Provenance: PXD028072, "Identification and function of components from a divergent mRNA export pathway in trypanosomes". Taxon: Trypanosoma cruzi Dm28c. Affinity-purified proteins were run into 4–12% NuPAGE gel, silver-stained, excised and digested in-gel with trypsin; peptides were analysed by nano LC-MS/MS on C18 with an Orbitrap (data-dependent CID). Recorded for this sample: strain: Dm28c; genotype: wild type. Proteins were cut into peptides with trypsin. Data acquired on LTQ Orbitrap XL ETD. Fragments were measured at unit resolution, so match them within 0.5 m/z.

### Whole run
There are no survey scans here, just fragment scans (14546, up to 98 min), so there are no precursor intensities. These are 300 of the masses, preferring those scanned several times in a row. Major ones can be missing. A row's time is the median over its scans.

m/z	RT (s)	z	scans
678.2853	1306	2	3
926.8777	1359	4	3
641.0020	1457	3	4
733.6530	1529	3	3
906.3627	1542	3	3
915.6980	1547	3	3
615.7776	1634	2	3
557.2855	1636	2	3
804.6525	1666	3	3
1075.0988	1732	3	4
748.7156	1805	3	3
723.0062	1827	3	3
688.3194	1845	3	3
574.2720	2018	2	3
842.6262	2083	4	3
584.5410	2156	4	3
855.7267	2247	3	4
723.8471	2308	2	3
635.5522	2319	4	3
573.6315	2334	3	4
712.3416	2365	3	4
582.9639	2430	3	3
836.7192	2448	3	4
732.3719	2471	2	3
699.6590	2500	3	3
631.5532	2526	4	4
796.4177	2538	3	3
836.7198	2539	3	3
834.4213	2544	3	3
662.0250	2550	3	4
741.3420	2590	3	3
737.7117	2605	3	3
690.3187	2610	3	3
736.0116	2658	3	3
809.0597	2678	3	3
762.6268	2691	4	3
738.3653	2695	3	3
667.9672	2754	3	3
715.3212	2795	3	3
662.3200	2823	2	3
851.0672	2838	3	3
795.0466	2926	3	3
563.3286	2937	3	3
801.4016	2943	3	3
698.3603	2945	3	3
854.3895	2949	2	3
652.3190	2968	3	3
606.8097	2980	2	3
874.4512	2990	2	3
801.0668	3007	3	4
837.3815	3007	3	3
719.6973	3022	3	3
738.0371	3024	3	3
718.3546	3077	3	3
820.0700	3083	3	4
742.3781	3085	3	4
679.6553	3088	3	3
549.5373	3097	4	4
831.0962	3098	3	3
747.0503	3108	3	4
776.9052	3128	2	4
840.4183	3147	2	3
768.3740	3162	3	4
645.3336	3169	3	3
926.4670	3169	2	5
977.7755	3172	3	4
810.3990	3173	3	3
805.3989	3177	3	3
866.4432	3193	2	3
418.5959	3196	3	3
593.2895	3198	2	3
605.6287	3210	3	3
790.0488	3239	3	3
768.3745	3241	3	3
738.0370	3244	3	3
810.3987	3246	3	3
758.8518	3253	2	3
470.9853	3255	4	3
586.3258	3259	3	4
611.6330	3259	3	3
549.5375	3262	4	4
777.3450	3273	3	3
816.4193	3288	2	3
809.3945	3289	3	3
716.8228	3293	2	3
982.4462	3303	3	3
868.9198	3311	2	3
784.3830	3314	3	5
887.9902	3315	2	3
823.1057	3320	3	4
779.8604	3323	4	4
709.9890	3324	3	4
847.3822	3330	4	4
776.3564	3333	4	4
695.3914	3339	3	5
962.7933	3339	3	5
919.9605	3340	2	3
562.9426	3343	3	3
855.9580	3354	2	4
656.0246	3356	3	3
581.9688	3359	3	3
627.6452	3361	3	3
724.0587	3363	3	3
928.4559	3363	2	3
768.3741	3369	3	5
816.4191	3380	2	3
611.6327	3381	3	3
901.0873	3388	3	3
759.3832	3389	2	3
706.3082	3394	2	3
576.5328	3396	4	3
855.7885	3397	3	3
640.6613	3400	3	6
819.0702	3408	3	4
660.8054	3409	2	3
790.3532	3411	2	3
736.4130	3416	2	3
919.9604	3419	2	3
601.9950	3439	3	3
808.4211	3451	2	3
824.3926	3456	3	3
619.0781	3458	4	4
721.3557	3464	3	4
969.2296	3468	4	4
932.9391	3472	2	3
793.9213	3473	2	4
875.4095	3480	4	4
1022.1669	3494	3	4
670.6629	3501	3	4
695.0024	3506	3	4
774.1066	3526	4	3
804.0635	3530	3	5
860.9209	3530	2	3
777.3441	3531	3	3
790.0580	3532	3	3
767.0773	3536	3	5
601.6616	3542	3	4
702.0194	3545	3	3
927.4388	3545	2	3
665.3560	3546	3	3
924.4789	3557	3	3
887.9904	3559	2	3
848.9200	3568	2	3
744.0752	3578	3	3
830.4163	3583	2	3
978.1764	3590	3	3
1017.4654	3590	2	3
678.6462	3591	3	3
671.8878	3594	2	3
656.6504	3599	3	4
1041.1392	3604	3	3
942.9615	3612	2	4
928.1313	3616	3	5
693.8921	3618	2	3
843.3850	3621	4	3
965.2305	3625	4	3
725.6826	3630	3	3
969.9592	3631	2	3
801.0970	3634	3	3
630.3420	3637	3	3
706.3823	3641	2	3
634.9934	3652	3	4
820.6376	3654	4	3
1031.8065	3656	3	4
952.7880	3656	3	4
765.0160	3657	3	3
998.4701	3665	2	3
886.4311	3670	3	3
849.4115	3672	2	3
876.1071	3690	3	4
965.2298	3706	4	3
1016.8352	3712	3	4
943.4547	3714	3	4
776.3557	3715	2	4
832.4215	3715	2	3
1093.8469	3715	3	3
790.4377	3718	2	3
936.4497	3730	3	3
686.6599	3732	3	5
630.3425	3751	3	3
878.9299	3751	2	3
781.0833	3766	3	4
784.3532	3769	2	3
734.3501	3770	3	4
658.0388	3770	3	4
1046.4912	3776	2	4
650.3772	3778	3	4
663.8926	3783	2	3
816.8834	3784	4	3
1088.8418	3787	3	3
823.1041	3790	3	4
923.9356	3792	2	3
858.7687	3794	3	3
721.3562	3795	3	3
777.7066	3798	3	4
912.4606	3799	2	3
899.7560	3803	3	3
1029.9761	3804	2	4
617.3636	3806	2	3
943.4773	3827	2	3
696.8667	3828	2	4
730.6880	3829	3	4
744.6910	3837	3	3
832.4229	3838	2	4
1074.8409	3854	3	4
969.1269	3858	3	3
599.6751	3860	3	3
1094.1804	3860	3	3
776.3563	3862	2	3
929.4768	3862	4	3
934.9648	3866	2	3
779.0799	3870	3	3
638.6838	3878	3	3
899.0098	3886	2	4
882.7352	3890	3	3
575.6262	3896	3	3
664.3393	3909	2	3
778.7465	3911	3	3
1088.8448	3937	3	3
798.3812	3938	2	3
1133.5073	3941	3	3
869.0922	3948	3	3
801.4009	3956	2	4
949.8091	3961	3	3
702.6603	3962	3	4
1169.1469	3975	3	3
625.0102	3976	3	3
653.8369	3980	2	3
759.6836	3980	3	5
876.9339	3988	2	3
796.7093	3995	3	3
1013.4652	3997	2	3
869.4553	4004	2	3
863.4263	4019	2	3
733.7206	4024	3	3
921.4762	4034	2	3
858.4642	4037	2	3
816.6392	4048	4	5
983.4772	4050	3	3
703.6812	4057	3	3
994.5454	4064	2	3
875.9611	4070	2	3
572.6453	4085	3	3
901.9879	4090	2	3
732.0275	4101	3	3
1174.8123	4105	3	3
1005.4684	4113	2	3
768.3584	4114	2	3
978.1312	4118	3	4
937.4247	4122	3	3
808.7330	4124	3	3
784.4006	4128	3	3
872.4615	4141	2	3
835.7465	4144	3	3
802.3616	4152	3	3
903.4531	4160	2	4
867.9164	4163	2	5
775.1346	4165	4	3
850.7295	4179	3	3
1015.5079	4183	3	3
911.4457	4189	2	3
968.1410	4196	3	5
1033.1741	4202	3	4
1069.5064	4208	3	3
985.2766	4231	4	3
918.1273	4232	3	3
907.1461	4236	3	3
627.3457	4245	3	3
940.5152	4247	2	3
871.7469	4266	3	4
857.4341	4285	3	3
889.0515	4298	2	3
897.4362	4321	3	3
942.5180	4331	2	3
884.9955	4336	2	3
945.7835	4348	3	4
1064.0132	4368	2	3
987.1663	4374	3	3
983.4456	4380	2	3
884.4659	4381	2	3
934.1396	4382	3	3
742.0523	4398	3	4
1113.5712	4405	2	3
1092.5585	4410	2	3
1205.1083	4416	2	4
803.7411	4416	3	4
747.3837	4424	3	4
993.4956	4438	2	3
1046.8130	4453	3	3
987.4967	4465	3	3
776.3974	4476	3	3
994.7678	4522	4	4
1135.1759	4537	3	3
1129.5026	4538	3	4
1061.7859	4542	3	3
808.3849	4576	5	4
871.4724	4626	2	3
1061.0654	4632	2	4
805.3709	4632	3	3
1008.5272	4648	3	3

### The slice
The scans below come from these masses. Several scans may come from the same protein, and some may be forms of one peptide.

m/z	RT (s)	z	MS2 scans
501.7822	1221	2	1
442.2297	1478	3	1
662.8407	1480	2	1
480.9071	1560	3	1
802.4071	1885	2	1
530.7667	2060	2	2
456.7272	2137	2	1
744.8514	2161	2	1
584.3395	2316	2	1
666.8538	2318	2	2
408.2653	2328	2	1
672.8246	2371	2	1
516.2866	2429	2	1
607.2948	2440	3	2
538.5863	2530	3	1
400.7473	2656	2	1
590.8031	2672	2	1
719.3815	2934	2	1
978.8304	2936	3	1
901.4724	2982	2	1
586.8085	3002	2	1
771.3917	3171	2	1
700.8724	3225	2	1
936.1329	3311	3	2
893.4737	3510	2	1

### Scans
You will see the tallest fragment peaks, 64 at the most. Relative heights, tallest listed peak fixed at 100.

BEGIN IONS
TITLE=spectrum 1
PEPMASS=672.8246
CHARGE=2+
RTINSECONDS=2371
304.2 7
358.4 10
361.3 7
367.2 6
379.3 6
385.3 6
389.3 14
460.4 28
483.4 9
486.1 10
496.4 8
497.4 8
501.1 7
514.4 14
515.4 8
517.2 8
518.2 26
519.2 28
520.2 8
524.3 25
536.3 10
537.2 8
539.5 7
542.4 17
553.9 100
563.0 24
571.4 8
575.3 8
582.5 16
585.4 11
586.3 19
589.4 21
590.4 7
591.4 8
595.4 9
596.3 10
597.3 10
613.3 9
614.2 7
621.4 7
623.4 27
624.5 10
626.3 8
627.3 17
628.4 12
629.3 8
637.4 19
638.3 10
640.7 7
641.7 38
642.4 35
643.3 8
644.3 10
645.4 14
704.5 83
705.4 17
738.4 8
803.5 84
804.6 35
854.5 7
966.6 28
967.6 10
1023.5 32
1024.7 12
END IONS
Peaks accounted for: 389.3 = y3 +TLR | 460.4 = y4 +A | 589.4 = y5 +E | 704.5 = y6 +D | 803.5 = y7 +V | 966.6 = y8 +Y | 1023.5 = y9 +G | 563.0 = y10^2 +T | 591.4 = y11^2 +G | 379.3 = b4 | 542.4 = b5 +Y | 571.4 = y5-H2O | 553.9 = y10-H2O^2 | 304.2 = b3-H2O | 361.3 = b4-H2O | 524.3 = b5-H2O | 623.4 = b6-H2O | 738.4 = b7-H2O | 514.4 = a5 | 613.3 = a6 | 590.4 = y5 M+1 | 624.5 = b6-H2O M+1 | 705.4 = y6 M+1 | 804.6 = y7 M+1 | 967.6 = y8 M+1 | 1024.7 = y9 M+1
Suggested sequence: YGTGYVDEATLR (confident)
From: NADH-cytochrome b5 reductase (TCDM_12526, V5AQN7)

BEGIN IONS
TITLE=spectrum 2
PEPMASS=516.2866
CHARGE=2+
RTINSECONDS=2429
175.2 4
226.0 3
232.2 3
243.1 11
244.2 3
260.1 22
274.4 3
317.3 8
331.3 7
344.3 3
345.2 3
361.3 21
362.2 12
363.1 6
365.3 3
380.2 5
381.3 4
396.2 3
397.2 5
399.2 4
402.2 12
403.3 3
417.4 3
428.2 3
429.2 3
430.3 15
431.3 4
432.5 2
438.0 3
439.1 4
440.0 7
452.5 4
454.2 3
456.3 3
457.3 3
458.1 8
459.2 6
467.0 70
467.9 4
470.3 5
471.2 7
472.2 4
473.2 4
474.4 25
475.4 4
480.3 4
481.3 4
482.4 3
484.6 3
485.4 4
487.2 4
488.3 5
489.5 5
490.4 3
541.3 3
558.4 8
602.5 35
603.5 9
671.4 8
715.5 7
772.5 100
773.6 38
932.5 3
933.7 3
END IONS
Peaks accounted for: 175.2 = y1 +R | 274.4 = y2 +V | 361.3 = y3 +S | 474.4 = y4 +L | 602.5 = y5 +Q | 715.5 = y6 +L | 772.5 = y7 +G | 932.5 = y8 +C(cam) | 467.0 = y8^2 | 260.1 = b2 +VC(cam) | 317.3 = b3 +G | 430.3 = b4 +L | 558.4 = b5 +Q | 671.4 = b6 +L | 344.3 = y3-NH3 | 456.3 = y4-H2O | 458.1 = y8-H2O^2 | 541.3 = b5-NH3 | 232.2 = a2 | 402.2 = a4 | 431.3 = b4 M+1 | 475.4 = y4 M+1 | 603.5 = y5 M+1 | 773.6 = y7 M+1 | 933.7 = y8 M+1
Suggested sequence: VC(cam)GLQLSVR (confident)
From: Paraflagellar rod protein 2 (C4B63_55g48, A0A2V2V0W2)

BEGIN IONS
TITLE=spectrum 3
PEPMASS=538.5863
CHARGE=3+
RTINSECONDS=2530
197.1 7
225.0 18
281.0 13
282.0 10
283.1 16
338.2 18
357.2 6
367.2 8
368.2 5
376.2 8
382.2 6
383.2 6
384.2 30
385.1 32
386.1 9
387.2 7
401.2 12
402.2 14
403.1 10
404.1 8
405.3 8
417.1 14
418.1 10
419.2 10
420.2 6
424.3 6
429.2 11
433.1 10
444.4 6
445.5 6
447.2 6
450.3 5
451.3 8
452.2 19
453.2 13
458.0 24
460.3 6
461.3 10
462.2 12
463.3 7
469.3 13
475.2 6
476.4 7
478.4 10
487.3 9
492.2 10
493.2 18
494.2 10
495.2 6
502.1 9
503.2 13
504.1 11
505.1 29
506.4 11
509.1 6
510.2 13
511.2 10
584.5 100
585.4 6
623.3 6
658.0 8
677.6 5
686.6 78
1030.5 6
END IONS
Peaks accounted for: 338.2 = y2 +YR | 623.3 = y5 +GLD | 376.2 = y6^2 +K | 469.3 = y8^2 +GE | 584.5 = y10^2 +DD | 658.0 = y11^2 +F | 686.6 = y12^2 +G | 458.0 = y12^3 | 447.2 = b4 | 460.3 = y8-H2O^2 | 429.2 = b4-H2O | 487.3 = b9-H2O^2 | 1030.5 = b10-H2O
Suggested sequence: EIGFDDGEKGLDYR (confident)
From: S-adenosylmethionine synthase (TCDM_02068, V5B756)

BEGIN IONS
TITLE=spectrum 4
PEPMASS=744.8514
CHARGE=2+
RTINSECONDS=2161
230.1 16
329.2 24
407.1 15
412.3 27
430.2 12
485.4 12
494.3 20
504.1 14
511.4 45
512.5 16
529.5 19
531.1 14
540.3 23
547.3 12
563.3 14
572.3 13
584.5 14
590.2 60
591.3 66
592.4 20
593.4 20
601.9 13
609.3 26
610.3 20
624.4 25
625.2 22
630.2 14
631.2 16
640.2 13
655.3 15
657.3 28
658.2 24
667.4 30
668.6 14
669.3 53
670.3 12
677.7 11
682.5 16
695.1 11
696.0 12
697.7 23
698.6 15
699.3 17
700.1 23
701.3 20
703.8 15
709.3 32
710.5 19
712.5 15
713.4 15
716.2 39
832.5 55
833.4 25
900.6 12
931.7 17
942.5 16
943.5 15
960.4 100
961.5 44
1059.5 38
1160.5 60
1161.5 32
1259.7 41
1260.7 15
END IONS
Peaks accounted for: 540.3 = y4 | 669.3 = y5 +E | 832.5 = y6 +Y | 960.4 = y7 +Q | 1059.5 = y8 +V | 1160.5 = y9 +T | 1259.7 = y10 +V | 230.1 = b2 +TQ | 329.2 = b3 +V | 430.2 = b4 +T | 657.3 = b6 +VQ | 412.3 = b4-H2O | 511.4 = b5-H2O | 512.5 = b5-H2O M+1 | 670.3 = y5 M+1 | 833.4 = y6 M+1 | 961.5 = y7 M+1 | 1161.5 = y9 M+1 | 1260.7 = y10 M+1
Suggested sequence: TQVTVQYEYDSR (confident)
From: S-adenosylmethionine synthase (TCDM_02068, V5B756)

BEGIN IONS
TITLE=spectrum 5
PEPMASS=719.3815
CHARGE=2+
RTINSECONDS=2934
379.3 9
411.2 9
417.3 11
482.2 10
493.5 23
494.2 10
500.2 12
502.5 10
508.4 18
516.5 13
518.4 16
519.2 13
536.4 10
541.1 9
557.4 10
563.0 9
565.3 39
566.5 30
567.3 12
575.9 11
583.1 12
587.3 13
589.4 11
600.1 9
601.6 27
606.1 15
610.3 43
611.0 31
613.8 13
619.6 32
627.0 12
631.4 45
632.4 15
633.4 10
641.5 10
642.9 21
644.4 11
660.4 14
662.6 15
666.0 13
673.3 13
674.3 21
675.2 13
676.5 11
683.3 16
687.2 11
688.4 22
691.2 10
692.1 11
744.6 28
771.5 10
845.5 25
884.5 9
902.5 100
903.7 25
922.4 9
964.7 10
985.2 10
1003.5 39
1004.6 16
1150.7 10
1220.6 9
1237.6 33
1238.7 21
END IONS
Peaks accounted for: 516.5 = y5 | 631.4 = y6 +D | 744.6 = y7 +I | 845.5 = y8 +T | 902.5 = y9 +G | 1003.5 = y10 +T | 502.5 = y10^2 | 1150.7 = y11 +F | 575.9 = y11^2 | 1237.6 = y12 +S | 619.6 = y12^2 | 536.4 = b5 | 922.4 = b9 | 1220.6 = b12 +NAI | 884.5 = y9-H2O | 610.3 = y12-H2O^2 | 417.3 = b4-H2O | 508.4 = a5 | 565.3 = a6 | 632.4 = y6 M+1 | 1004.6 = y10 M+1 | 1238.7 = y12 M+1
Suggested sequence: TVSFTGTIDNAIAK (confident)
From: Paraflagellar rod protein 2 (C4B63_55g48, A0A2V2V0W2)

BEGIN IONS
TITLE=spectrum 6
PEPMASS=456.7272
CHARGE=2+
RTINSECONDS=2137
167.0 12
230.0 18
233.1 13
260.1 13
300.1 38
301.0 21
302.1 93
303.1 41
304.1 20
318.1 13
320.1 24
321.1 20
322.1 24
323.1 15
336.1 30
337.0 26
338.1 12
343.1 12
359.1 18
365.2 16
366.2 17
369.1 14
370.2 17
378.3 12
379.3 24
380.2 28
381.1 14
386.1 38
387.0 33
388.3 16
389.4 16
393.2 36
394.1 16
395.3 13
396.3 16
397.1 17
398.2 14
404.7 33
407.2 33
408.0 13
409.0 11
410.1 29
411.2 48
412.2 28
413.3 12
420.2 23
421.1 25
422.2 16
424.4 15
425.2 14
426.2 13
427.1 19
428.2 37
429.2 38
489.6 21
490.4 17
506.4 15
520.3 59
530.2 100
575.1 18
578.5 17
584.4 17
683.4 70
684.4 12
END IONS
Peaks accounted for: 260.1 = y2 +LK | 407.2 = y3 +M(ox) | 520.3 = y4 +I | 683.4 = y5 +Y | 230.0 = b2 +ND | 393.2 = b3 +Y | 506.4 = b4 +I | 365.2 = a3 | 684.4 = y5 M+1
Suggested sequence: NDYIM(ox)LK (fairly confident)
From: Ribosomal protein L13 (TCDM_02783, V5B599)

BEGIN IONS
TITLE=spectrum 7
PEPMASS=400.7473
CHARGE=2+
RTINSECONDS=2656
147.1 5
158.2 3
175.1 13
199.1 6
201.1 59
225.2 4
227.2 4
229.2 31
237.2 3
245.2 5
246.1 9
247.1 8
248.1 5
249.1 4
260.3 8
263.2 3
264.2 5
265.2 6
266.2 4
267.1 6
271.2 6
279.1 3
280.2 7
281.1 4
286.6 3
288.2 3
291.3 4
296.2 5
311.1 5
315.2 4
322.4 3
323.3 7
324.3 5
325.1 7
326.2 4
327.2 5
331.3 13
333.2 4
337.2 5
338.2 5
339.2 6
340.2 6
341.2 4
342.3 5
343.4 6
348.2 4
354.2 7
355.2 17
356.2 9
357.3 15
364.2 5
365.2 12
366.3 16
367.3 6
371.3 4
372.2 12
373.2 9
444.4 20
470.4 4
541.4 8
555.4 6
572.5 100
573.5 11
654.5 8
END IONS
Peaks accounted for: 147.1 = y1 +K | 260.3 = y2 +L | 331.3 = y3 +A | 444.4 = y4 +L | 572.5 = y5 +Q | 229.2 = b2 +DI | 357.3 = b3 +Q | 470.4 = b4 +L | 541.4 = b5 +A | 654.5 = b6 +L | 555.4 = y5-NH3 | 339.2 = b3-H2O | 201.1 = a2 | 573.5 = y5 M+1
Suggested sequence: DIQLALK (fairly confident); DLQLALK (doubtful)
Leucine and isoleucine cannot be told apart here.
From: Histone H3 variant (TCDM_14419, V5BSE9)

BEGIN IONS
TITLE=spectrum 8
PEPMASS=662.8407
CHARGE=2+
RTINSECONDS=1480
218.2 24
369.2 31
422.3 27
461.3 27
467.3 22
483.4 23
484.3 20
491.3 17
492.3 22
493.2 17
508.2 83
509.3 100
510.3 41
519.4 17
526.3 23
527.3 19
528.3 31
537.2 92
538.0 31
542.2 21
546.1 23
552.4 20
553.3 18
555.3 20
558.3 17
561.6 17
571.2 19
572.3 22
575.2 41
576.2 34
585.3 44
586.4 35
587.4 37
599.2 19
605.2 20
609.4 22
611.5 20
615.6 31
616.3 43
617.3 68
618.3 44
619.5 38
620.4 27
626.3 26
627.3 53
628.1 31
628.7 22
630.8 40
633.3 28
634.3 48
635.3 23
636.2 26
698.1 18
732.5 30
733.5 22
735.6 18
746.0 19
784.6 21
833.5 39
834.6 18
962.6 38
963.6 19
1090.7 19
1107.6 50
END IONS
Peaks accounted for: 218.2 = y2 +AK | 461.3 = y4 +KD | 732.5 = y7 +SAI | 833.5 = y8 +T | 962.6 = y9 +E | 1090.7 = y10 +Q | 546.1 = y10^2 | 619.5 = y11^2 +F | 492.3 = b4 | 1107.6 = b10 | 575.2 = b5-H2O | 834.6 = y8 M+1 | 963.6 = y9 M+1
Suggested sequence: SFQETSAIKDAK (confident)
From: Paraflagellar rod protein 2 (C4B63_55g48, A0A2V2V0W2)

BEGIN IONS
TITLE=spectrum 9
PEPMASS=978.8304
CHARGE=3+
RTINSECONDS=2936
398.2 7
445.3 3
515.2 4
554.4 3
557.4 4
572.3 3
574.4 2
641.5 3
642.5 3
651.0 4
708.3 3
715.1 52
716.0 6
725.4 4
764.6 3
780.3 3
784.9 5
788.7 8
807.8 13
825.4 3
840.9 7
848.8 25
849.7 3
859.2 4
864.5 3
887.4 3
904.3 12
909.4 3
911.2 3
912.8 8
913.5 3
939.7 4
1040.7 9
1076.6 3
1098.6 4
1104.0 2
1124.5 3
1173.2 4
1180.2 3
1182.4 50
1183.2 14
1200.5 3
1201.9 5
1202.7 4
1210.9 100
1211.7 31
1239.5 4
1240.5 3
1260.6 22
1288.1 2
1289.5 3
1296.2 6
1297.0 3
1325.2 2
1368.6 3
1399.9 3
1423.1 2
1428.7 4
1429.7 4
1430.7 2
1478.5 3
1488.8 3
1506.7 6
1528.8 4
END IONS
Peaks accounted for: 445.3 = y4 | 574.4 = y5 +E | 887.4 = y8 +VTL | 1428.7 = y13 | 715.1 = y13^2 | 764.6 = y14^2 +V | 848.8 = y16^2 +PA | 912.8 = y17^2 +Q | 1040.7 = y19^2 +QQ | 1182.4 = y22^2 +PAD | 1210.9 = y23^2 +G | 807.8 = y23^3 | 1260.6 = y24^2 +V | 515.2 = b6 | 572.3 = b7 +G | 1239.5 = b13 | 1506.7 = b16 +PAV | 904.3 = y17-NH3^2 | 398.2 = b5-H2O | 1240.5 = b13 M+1 | 1429.7 = y13 M+1
Suggested sequence: EASGAVGPADQQQPAVPEVTDVTLEAARK (confident)
From: Paraflagellar rod protein 2 (C4B63_55g48, A0A2V2V0W2)

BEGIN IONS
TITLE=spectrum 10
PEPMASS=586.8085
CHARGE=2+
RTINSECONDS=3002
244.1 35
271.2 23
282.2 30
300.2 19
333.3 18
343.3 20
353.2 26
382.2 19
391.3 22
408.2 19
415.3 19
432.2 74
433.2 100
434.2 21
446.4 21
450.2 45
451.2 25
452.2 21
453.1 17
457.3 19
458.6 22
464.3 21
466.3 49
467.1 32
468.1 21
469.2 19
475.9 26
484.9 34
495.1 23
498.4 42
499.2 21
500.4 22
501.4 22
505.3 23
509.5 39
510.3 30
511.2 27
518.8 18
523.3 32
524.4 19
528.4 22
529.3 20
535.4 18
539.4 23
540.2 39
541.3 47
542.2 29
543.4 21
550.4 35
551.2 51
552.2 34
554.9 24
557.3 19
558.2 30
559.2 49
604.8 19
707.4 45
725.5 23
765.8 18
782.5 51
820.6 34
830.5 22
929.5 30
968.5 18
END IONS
Peaks accounted for: 244.1 = y2 +PK | 343.3 = y3 +V | 725.5 = y6 +PVW | 782.5 = y7 +G | 968.5 = y9 +GE | 484.9 = y9^2 | 391.3 = b4 | 830.5 = b8 | 929.5 = b9 +V
Suggested sequence: GFGEGPVWVPK (fairly confident)
From: Regulatory subunit of protein kinase a-like protein (TCDM_07745, V5BIC8)

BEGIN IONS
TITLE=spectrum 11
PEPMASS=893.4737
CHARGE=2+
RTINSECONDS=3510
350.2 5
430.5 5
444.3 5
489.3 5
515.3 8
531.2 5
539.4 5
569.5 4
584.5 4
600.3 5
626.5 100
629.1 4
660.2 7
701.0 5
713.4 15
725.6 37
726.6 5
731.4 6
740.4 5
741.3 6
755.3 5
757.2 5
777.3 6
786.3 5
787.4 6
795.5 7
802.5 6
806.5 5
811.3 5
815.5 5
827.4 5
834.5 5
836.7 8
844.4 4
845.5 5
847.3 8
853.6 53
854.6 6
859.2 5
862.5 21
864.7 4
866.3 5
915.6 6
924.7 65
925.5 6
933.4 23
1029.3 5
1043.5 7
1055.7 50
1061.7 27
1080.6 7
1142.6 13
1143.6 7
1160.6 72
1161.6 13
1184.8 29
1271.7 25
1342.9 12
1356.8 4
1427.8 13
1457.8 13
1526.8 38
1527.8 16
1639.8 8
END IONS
Peaks accounted for: 430.5 = y4 | 626.5 = y6 +PV | 725.6 = y7 +V | 853.6 = y8 +Q | 924.7 = y9 +A | 1055.7 = y10 +M | 1184.8 = y11 +E | 1271.7 = y12 +S | 1342.9 = y13 +A | 1457.8 = y14 +D | 444.3 = b4 | 515.3 = b5 +A | 731.4 = b7 +SE | 862.5 = b8 +M | 933.4 = b9 +A | 1061.7 = b10 +Q | 1160.6 = b11 +V | 1356.8 = b13 +PV | 1427.8 = b14 +A | 1526.8 = b15 +V | 1639.8 = b16 +L | 713.4 = b7-H2O | 844.4 = b8-H2O | 845.5 = b8-NH3 | 915.6 = b9-H2O | 1043.5 = b10-H2O | 1142.6 = b11-H2O | 834.5 = a8 | 726.6 = y7 M+1 | 854.6 = y8 M+1 | 925.5 = y9 M+1 | 1161.6 = b11 M+1 | 1527.8 = b15 M+1
Suggested sequence: SQLDASEMAQVPVAVLK (confident)
From: Paraflagellar rod protein 2 (C4B63_55g48, A0A2V2V0W2)

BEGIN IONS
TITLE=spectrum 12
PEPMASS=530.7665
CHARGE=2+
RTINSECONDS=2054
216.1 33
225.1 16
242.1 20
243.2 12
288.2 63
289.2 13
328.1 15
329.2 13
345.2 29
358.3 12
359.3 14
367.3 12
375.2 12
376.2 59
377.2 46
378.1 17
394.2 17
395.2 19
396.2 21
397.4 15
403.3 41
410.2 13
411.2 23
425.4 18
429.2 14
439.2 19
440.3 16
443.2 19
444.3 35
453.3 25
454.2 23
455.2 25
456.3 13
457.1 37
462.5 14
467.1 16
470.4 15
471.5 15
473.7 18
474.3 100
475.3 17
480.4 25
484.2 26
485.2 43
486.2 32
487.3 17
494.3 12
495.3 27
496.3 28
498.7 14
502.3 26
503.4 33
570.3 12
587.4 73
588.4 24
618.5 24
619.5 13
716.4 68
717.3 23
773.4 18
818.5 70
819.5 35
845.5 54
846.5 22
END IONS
Peaks accounted for: 288.2 = y2 +LR | 403.3 = y3 +D | 474.3 = y4 +A | 587.4 = y5 +L | 716.4 = y6 +E | 845.5 = y7 +E | 480.4 = y8^2 +N | 216.1 = b2 +TN | 345.2 = b3 +E | 773.4 = b7 | 328.1 = b3-NH3 | 570.3 = b5-NH3 or y5-NH3 | 475.3 = y4 M+1 | 588.4 = y5 M+1 | 717.3 = y6 M+1 | 846.5 = y7 M+1
Suggested sequence: TNEELADLR (confident)
From: Paraflagellar rod protein 2 (C4B63_55g48, A0A2V2V0W2)

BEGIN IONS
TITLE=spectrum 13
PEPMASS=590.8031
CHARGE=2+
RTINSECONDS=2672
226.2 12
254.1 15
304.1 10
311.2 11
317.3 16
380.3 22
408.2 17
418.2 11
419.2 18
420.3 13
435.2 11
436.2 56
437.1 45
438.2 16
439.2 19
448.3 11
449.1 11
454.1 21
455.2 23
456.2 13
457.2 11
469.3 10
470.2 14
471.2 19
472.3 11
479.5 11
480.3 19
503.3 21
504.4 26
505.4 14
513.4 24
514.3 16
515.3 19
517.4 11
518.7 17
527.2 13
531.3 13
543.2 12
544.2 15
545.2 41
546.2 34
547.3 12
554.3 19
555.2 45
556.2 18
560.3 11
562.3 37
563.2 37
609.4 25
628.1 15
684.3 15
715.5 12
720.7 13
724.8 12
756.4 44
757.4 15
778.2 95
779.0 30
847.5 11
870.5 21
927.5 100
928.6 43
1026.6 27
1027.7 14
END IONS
Peaks accounted for: 317.3 = y3 +LGK | 480.3 = y4 +Y | 609.4 = y5 +E | 756.4 = y6 +F | 870.5 = y7 +N | 436.2 = y7^2 | 927.5 = y8 +G | 1026.6 = y9 +V | 562.3 = y10^2 +P | 254.1 = b3 +GPV | 311.2 = b4 +G | 408.2 = b5-NH3 | 554.3 = b6-H2O | 684.3 = b7-NH3 | 226.2 = a3 | 757.4 = y6 M+1 | 928.6 = y8 M+1 | 1027.7 = y9 M+1
Suggested sequence: GPVGNFEYLGK (confident)
From: NADH-cytochrome b5 reductase (TCDM_12526, V5AQN7)

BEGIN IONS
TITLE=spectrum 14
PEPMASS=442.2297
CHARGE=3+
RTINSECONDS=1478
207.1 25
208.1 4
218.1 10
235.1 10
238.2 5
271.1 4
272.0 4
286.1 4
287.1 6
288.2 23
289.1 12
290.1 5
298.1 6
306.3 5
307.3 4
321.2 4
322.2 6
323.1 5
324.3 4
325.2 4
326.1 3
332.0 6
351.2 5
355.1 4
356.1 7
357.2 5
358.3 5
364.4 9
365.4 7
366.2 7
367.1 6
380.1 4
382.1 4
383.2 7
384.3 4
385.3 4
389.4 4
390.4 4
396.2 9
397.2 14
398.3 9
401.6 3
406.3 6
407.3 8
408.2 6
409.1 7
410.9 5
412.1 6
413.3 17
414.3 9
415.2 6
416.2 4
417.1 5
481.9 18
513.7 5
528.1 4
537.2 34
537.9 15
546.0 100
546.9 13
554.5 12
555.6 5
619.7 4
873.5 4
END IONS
Peaks accounted for: 218.1 = y2 +AK | 481.9 = y9^2 | 546.0 = y10^2 +Q | 364.4 = y10^3 | 413.3 = y11^3 +F | 235.1 = b2 +SF | 554.5 = b10^2 | 207.1 = a2 | 537.2 = y10-H2O^2 or y10-NH3^2
Suggested sequence: SFQETSAIKDAK (confident)
From: Paraflagellar rod protein 2 (C4B63_55g48, A0A2V2V0W2)

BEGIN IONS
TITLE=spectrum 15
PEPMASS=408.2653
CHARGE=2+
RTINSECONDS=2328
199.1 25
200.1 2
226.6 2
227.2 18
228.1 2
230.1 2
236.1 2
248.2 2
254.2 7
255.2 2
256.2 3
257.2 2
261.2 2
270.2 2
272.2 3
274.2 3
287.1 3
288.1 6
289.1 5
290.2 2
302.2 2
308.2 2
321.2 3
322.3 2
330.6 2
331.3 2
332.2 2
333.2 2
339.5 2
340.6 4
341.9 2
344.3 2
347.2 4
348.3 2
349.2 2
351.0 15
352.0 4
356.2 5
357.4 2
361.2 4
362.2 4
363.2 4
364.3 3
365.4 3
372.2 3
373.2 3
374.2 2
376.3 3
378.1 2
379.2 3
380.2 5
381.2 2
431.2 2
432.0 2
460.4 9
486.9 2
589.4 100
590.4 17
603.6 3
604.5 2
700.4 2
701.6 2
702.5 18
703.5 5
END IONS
Peaks accounted for: 248.2 = y2 +TK | 347.2 = y3 +V | 460.4 = y4 +I | 589.4 = y5 +E | 702.5 = y6 +L | 227.2 = b2 +IL | 356.2 = b3 +E | 199.1 = a2 | 590.4 = y5 M+1 | 703.5 = y6 M+1
Suggested sequence: ILEIVTK (confident)
From: S-adenosylmethionine synthase (TCDM_02068, V5B756)

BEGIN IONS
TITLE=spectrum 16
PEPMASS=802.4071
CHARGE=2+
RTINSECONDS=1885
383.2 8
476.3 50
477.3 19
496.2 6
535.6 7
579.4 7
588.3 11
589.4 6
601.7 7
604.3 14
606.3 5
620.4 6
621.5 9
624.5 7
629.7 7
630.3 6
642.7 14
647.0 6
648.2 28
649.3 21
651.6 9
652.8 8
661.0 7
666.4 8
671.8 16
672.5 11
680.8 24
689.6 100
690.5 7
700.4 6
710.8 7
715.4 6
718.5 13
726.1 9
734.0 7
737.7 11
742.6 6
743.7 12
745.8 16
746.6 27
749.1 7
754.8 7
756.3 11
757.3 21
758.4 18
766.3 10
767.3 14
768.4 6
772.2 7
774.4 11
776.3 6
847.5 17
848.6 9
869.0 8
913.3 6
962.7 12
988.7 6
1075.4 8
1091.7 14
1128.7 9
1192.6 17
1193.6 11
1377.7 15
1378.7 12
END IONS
Peaks accounted for: 476.3 = y4 | 604.3 = y5 +K | 718.5 = y6 +N | 847.5 = y7 +E | 962.7 = y8 +D | 1091.7 = y9 +E | 1192.6 = y10 +T | 661.0 = y11^2 +Q | 1377.7 = y12 +G | 689.6 = y12^2 | 757.3 = b7 | 1128.7 = b10 +ENK | 700.4 = y6-H2O | 496.2 = b5-NH3 | 624.5 = b6-H2O | 477.3 = y4 M+1 | 848.6 = y7 M+1 | 1193.6 = y10 M+1 | 1378.7 = y12 M+1
Suggested sequence: IIGQTEDENKPFGR (confident)
From: Paraflagellar rod protein 2 (C4B63_55g48, A0A2V2V0W2)

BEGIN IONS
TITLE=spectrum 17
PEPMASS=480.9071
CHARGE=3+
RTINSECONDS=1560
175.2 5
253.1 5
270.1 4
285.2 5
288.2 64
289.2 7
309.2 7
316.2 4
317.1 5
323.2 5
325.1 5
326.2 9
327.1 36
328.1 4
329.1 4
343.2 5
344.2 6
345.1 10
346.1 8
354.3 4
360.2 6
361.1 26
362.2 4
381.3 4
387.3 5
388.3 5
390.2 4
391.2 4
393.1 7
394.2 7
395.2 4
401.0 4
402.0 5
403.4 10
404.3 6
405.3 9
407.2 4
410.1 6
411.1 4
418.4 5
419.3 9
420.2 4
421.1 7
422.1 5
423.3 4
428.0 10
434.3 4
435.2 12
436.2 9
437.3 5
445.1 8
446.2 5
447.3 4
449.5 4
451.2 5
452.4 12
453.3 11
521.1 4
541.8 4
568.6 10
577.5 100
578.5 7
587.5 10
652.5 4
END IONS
Against scan 12, this peptide measures about 380.18 Da heavier. Recurring here: scan 12's y2, y3 and y5.
Peaks accounted for: 175.2 = y1 +R | 288.2 = y2 +L | 403.4 = y3 +D | 587.5 = y5 +LA | 253.1 = b2 +HD | 381.3 = b3 +K | 428.0 = b7^2 | 577.5 = b10^2 +LAD
Suggested sequence: HDKTNEELADLR (fairly confident)
From: Paraflagellar rod protein 2 (C4B63_55g48, A0A2V2V0W2)

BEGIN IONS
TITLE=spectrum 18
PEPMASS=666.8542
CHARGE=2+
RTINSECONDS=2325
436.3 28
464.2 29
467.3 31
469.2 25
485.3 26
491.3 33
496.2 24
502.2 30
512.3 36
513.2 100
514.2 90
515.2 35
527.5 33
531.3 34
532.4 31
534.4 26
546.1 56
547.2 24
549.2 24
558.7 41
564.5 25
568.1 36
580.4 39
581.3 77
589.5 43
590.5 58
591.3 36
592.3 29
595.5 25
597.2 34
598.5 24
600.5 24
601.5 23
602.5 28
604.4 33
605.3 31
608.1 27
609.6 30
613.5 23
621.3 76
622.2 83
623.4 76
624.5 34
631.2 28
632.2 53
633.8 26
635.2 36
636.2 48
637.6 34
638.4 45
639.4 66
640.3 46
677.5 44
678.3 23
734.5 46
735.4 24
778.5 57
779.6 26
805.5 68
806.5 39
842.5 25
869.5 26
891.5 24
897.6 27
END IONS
Peaks accounted for: 491.3 = y5 | 590.5 = y6 +V | 677.5 = y7 +S | 778.5 = y8 +T | 891.5 = y9 +L | 842.5 = b8 | 678.3 = y7 M+1 | 779.6 = y8 M+1
Suggested sequence: AQELLTSVEGGTK (confident)
From: Paraflagellar rod protein 2 (C4B63_55g48, A0A2V2V0W2)

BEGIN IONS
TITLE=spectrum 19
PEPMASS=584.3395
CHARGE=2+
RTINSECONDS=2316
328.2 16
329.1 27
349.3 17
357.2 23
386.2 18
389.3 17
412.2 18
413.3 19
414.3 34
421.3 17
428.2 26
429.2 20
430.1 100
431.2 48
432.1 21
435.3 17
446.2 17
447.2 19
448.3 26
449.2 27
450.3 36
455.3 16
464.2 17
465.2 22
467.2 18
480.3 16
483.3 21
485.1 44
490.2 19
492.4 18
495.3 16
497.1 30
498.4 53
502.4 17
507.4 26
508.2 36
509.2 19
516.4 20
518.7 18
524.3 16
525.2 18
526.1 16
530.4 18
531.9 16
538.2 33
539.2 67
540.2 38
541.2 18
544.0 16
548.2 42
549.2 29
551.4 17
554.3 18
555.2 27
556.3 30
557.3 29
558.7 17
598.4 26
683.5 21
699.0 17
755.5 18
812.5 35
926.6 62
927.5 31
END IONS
Peaks accounted for: 598.4 = y6 | 349.3 = y7^2 +V | 926.6 = y10 +DGG | 357.2 = b3 +LQD | 683.5 = b7 | 329.1 = a3 | 414.3 = y4 or b4 | 927.5 = y10 M+1
Suggested sequence: LQDGGVLAPAVK (fairly confident)
From: Serine/threonine-protein kinase RIO1 (TCDM_02975, V5BUJ3)

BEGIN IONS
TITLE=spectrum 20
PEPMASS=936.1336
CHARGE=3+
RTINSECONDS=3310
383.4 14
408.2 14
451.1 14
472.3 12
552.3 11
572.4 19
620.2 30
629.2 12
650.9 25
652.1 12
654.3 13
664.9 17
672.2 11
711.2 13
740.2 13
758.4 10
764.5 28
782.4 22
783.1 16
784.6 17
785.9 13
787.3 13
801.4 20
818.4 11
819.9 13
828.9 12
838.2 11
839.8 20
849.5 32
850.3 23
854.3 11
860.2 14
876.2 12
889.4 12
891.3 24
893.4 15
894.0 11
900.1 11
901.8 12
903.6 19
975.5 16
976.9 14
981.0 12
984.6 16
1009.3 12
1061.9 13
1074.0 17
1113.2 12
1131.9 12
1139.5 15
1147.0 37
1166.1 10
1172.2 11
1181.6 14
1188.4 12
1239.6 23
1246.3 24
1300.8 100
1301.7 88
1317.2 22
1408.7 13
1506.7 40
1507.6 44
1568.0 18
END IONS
Against scan 9, the neutral mass is about 128.09 Da lighter. Recurring here: scan 9's b7, b13 and b16. Moved by the same mass, divided by the ion's charge: that scan's y13 to 1300.8 (y12 here), y13^2 to 650.9 (y12^2 here), y16^2 to 784.6 (y15^2 here), y19^2 to 976.9 (y18^2 here), y23^2 to 1147.0 (y22^2 here).
Peaks accounted for: 975.5 = y9 | 1300.8 = y12 +PEV | 650.9 = y12^2 | 1568.0 = y15 +PAV | 784.6 = y15^2 | 976.9 = y18^2 +QQQ | 1147.0 = y22^2 | 572.4 = b7 | 740.2 = b9 +PA | 1239.6 = b13 | 1506.7 = b16 +PAV | 1074.0 = b22^2 | 1172.2 = b24-H2O^2 | 1301.7 = y12 M+1 | 1507.6 = b16 M+1
Suggested sequence: EASGAVGPADQQQPAVPEVTDVTLEAAR (fairly confident)
From: Paraflagellar rod protein 2 (C4B63_55g48, A0A2V2V0W2)

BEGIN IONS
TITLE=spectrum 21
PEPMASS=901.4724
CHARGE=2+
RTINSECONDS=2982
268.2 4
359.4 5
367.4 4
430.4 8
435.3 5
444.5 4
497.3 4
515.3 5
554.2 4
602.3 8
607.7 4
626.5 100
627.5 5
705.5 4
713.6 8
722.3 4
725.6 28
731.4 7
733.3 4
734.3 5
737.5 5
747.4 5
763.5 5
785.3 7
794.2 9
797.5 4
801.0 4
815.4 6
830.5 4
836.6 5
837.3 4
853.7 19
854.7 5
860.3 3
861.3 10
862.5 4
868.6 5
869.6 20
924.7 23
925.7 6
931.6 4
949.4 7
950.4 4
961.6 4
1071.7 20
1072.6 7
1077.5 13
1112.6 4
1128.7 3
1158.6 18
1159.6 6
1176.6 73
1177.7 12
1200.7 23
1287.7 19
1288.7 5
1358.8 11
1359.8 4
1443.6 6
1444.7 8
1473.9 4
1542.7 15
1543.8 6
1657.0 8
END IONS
Compared with scan 11, the neutral mass is about 16.00 Da heavier. The peaks in common include that scan's b5, b7, y4, y6, y7, y8 and y9. Shifted by that mass: scan 11's b9 to 949.4, b10 to 1077.5, b11 to 1176.6, b14 to 1443.6, b15 to 1542.7.
Peaks accounted for: 359.4 = y3 +VLK | 430.4 = y4 +A | 626.5 = y6 +PV | 725.6 = y7 +V | 853.7 = y8 +Q | 924.7 = y9 +A | 1071.7 = y10 +M(ox) | 1200.7 = y11 +E | 1287.7 = y12 +S | 1358.8 = y13 +A | 1473.9 = y14 +D | 737.5 = y14^2 | 794.2 = y15^2 +L | 515.3 = b5 | 602.3 = b6 +S | 731.4 = b7 +E | 949.4 = b9 +M(ox)A | 1077.5 = b10 +Q | 1176.6 = b11 +V | 1443.6 = b14 +PVA | 1542.7 = b15 +V | 836.6 = y8-NH3 | 497.3 = b5-H2O | 861.3 = b8-NH3 | 931.6 = b9-H2O | 1158.6 = b11-H2O | 627.5 = y6 M+1 | 854.7 = y8 M+1 | 925.7 = y9 M+1 | 950.4 = b9 M+1 | 1072.6 = y10 M+1 | 1177.7 = b11 M+1 | 1288.7 = y12 M+1 | 1359.8 = y13 M+1 | 1543.8 = b15 M+1
Suggested sequence: SQLDASEM(ox)AQVPVAVLK (confident)
From: Paraflagellar rod protein 2 (C4B63_55g48, A0A2V2V0W2)

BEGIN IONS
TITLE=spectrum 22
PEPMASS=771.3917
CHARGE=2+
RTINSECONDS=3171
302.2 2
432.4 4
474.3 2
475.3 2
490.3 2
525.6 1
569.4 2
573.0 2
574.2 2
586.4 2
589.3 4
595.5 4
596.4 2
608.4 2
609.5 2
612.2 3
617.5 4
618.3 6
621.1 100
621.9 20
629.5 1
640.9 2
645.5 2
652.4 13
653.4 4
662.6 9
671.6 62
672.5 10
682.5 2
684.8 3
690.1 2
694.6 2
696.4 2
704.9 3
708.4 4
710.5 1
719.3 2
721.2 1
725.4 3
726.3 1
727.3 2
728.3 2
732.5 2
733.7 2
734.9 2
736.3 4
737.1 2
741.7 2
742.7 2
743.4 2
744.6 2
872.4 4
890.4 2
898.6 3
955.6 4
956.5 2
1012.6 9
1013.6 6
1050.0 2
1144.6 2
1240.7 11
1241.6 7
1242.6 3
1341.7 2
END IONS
Peaks accounted for: 432.4 = y4 | 595.5 = y5 +Y | 652.4 = y6 +G | 898.6 = y8 +FV | 955.6 = y9 +G | 1012.6 = y10 +G | 1240.7 = y12 +PM | 621.1 = y12^2 | 1341.7 = y13 +T | 671.6 = y13^2 | 302.2 = b3 +SIT | 890.4 = b9 | 662.6 = y13-H2O^2 | 569.4 = b6-H2O | 596.4 = y5 M+1 | 653.4 = y6 M+1 | 956.5 = y9 M+1 | 1013.6 = y10 M+1 | 1241.6 = y12 M+1
Suggested sequence: SITPMGGFVGYGTVR (fairly confident)
From: Ribosomal protein L13 (TCDM_02783, V5B599)

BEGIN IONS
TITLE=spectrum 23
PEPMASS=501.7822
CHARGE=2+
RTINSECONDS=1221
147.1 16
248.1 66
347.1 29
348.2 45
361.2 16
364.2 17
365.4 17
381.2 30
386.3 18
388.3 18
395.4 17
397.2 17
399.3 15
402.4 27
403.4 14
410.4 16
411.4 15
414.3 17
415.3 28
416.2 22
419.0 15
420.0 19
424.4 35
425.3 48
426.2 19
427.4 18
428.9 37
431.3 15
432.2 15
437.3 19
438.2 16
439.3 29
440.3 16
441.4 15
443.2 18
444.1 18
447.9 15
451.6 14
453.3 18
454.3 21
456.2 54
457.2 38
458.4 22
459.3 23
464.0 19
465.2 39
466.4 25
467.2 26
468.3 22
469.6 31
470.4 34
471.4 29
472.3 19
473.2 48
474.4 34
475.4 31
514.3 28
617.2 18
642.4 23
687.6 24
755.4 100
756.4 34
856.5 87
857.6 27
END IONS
Peaks accounted for: 147.1 = y1 +Q | 248.1 = y2 +T | 361.2 = y3 +I | 617.2 = y5 +QQ | 473.2 = y8^2 +KTV | 386.3 = b4 | 514.3 = b5 +Q | 642.4 = b6 +Q | 755.4 = b7 +I | 856.5 = b8 +T | 428.9 = b8^2 | 756.4 = b7 M+1 | 857.6 = b8 M+1
Suggested sequence: GKTVQQITQ (confident)
From: Paraflagellar rod protein 2 (C4B63_55g48, A0A2V2V0W2)

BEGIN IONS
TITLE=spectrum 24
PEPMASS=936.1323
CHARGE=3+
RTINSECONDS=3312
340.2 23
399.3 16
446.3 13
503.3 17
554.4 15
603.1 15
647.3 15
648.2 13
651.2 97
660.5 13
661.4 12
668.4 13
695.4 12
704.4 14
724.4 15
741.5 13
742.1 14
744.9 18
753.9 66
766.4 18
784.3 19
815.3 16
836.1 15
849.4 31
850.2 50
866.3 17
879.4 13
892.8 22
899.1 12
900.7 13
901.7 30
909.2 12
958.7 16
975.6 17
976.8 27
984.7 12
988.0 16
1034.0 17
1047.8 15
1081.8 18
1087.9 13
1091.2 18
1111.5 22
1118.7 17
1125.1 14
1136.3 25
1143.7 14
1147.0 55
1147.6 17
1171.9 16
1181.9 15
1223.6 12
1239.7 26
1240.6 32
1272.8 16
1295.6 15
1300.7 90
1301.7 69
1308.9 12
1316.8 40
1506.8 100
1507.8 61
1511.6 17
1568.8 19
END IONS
The same precursor as scan 20 and at about the same time. The peaks in common include that scan's b13, b16, y9, y12, y15^2, y18^2 and y22^2.
Peaks accounted for: 446.3 = y4 | 660.5 = y6 +TL | 975.6 = y9 +TDV | 1300.7 = y12 +PEV | 784.3 = y15^2 +PAV | 976.8 = y18^2 +QQQ | 1034.0 = y19^2 +D | 1147.0 = y22^2 +GPA | 1111.5 = b12 | 1239.7 = b13 +Q | 704.4 = b15^2 +PA | 1506.8 = b16 +V | 753.9 = b16^2 | 1316.8 = b27^2 | 741.5 = y7-H2O | 695.4 = b15-H2O^2 | 744.9 = b16-H2O^2 | 651.2 = y12^2 or b8-H2O | 1301.7 = y12 M+1 | 1507.8 = b16 M+1
Suggested sequence: EASGAVGPADQQQPAVPEVTDVTLEAAR (fairly confident)
From: Paraflagellar rod protein 2 (C4B63_55g48, A0A2V2V0W2)

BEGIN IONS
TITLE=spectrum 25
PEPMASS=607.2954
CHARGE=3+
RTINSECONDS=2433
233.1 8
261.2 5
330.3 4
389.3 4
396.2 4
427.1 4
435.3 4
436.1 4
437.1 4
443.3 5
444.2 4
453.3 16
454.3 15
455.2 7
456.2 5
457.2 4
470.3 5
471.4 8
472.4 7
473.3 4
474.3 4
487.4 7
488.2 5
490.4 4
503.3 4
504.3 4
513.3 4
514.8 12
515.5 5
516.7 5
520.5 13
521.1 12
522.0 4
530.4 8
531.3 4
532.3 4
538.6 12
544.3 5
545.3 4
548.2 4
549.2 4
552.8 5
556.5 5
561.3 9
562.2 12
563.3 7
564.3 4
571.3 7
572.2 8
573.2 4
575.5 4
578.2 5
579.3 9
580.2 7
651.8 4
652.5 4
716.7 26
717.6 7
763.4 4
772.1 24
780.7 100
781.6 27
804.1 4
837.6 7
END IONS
Peaks accounted for: 561.3 = y4 | 538.6 = y8^2 | 716.7 = y11^2 +ENL | 780.7 = y12^2 +Q | 261.2 = b2 +FI | 389.3 = b3 +Q | 233.1 = a2
Suggested sequence: FIQENLDRQDEAWR (confident)
From: Paraflagellar rod protein 2 (C4B63_55g48, A0A2V2V0W2)

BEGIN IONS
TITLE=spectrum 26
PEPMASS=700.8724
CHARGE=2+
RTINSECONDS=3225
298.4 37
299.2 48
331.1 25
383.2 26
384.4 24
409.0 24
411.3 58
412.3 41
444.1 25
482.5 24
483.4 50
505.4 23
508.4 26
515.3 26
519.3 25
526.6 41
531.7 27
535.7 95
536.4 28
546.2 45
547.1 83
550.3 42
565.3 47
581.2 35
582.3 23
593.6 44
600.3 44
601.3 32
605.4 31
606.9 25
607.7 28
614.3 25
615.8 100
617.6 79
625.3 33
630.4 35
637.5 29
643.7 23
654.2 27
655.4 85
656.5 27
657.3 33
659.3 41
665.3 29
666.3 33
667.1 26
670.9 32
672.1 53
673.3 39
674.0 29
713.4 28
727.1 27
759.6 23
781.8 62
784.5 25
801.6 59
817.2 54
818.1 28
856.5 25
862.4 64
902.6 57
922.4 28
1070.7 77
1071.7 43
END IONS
Peaks accounted for: 617.6 = y5 | 801.6 = y7 +LA | 902.6 = y8 +T | 1070.7 = y10 +PA | 593.6 = y11^2 +D | 331.1 = b4 | 600.3 = b7 +PAT | 713.4 = b8 +L | 784.5 = b9 +A | 1071.7 = y10 M+1
Suggested sequence: AGSDPATLATELVR (confident)
From: Uncharacterized protein (TCDM_03880, V5BMN4)

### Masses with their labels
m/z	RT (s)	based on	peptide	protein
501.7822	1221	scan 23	GKTVQQITQ	Paraflagellar rod protein 2 (A0A2V2V0W2)
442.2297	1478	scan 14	SFQETSAIKDAK	Paraflagellar rod protein 2 (A0A2V2V0W2)
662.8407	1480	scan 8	SFQETSAIKDAK	Paraflagellar rod protein 2 (A0A2V2V0W2)
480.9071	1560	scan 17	HDKTNEELADLR	Paraflagellar rod protein 2 (A0A2V2V0W2)
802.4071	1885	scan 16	IIGQTEDENKPFGR	Paraflagellar rod protein 2 (A0A2V2V0W2)
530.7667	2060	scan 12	TNEELADLR	Paraflagellar rod protein 2 (A0A2V2V0W2)
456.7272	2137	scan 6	NDYIM(ox)LK	Ribosomal protein L13 (V5B599)
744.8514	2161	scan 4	TQVTVQYEYDSR	S-adenosylmethionine synthase (V5B756)
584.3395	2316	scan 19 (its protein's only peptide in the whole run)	LQDGGVLAPAVK	Serine/threonine-protein kinase RIO1 (V5BUJ3) (rests on one peptide)
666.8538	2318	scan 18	AQELLTSVEGGTK	Paraflagellar rod protein 2 (A0A2V2V0W2)
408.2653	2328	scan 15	ILEIVTK	S-adenosylmethionine synthase (V5B756)
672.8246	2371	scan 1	YGTGYVDEATLR	NADH-cytochrome b5 reductase (V5AQN7)
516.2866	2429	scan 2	VC(cam)GLQLSVR	Paraflagellar rod protein 2 (A0A2V2V0W2)
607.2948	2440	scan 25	FIQENLDRQDEAWR	Paraflagellar rod protein 2 (A0A2V2V0W2)
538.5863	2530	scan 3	EIGFDDGEKGLDYR	S-adenosylmethionine synthase (V5B756)
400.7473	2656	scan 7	DIQLALK	Histone H3 variant (V5BSE9)
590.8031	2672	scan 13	GPVGNFEYLGK	NADH-cytochrome b5 reductase (V5AQN7)
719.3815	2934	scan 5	TVSFTGTIDNAIAK	Paraflagellar rod protein 2 (A0A2V2V0W2)
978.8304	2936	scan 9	EASGAVGPADQQQPAVPEVTDVTLEAARK	Paraflagellar rod protein 2 (A0A2V2V0W2)
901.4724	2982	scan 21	SQLDASEM(ox)AQVPVAVLK	Paraflagellar rod protein 2 (A0A2V2V0W2)
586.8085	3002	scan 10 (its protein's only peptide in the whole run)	GFGEGPVWVPK	Regulatory subunit of protein kinase a-like protein (V5BIC8) (rests on one peptide)
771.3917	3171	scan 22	SITPMGGFVGYGTVR	Ribosomal protein L13 (V5B599)
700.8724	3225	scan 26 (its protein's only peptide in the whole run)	AGSDPATLATELVR	Uncharacterized protein (V5BMN4) (rests on one peptide)
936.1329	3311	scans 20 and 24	EASGAVGPADQQQPAVPEVTDVTLEAAR	Paraflagellar rod protein 2 (A0A2V2V0W2)
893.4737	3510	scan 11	SQLDASEMAQVPVAVLK	Paraflagellar rod protein 2 (A0A2V2V0W2)

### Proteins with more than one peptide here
- Scans 1 and 13: 2 peptides of NADH-cytochrome b5 reductase (TCDM_12526, V5AQN7). These scans cover residues 145-155 and 247-258 of its 304 residues.
- Scans 2, 5, 8, 9, 11, 12, 14, 16, 17, 18, 20, 21, 23, 24 and 25: 12 peptides of Paraflagellar rod protein 2 (C4B63_55g48, A0A2V2V0W2). These scans cover residues 5-33, 75-87, 102-110, 143-156, 167-183, 255-268, 276-287, 329-342, 425-436 and 592-600 of its 600 residues.
- Scans 3, 4 and 15: 3 peptides of S-adenosylmethionine synthase (TCDM_02068, V5B756). These scans cover residues 77-90, 169-180 and 336-342 of its 394 residues.
- Scans 6 and 22: 2 peptides of Ribosomal protein L13 (TCDM_02783, V5B599). These scans cover residues 348-369 of its 465 residues.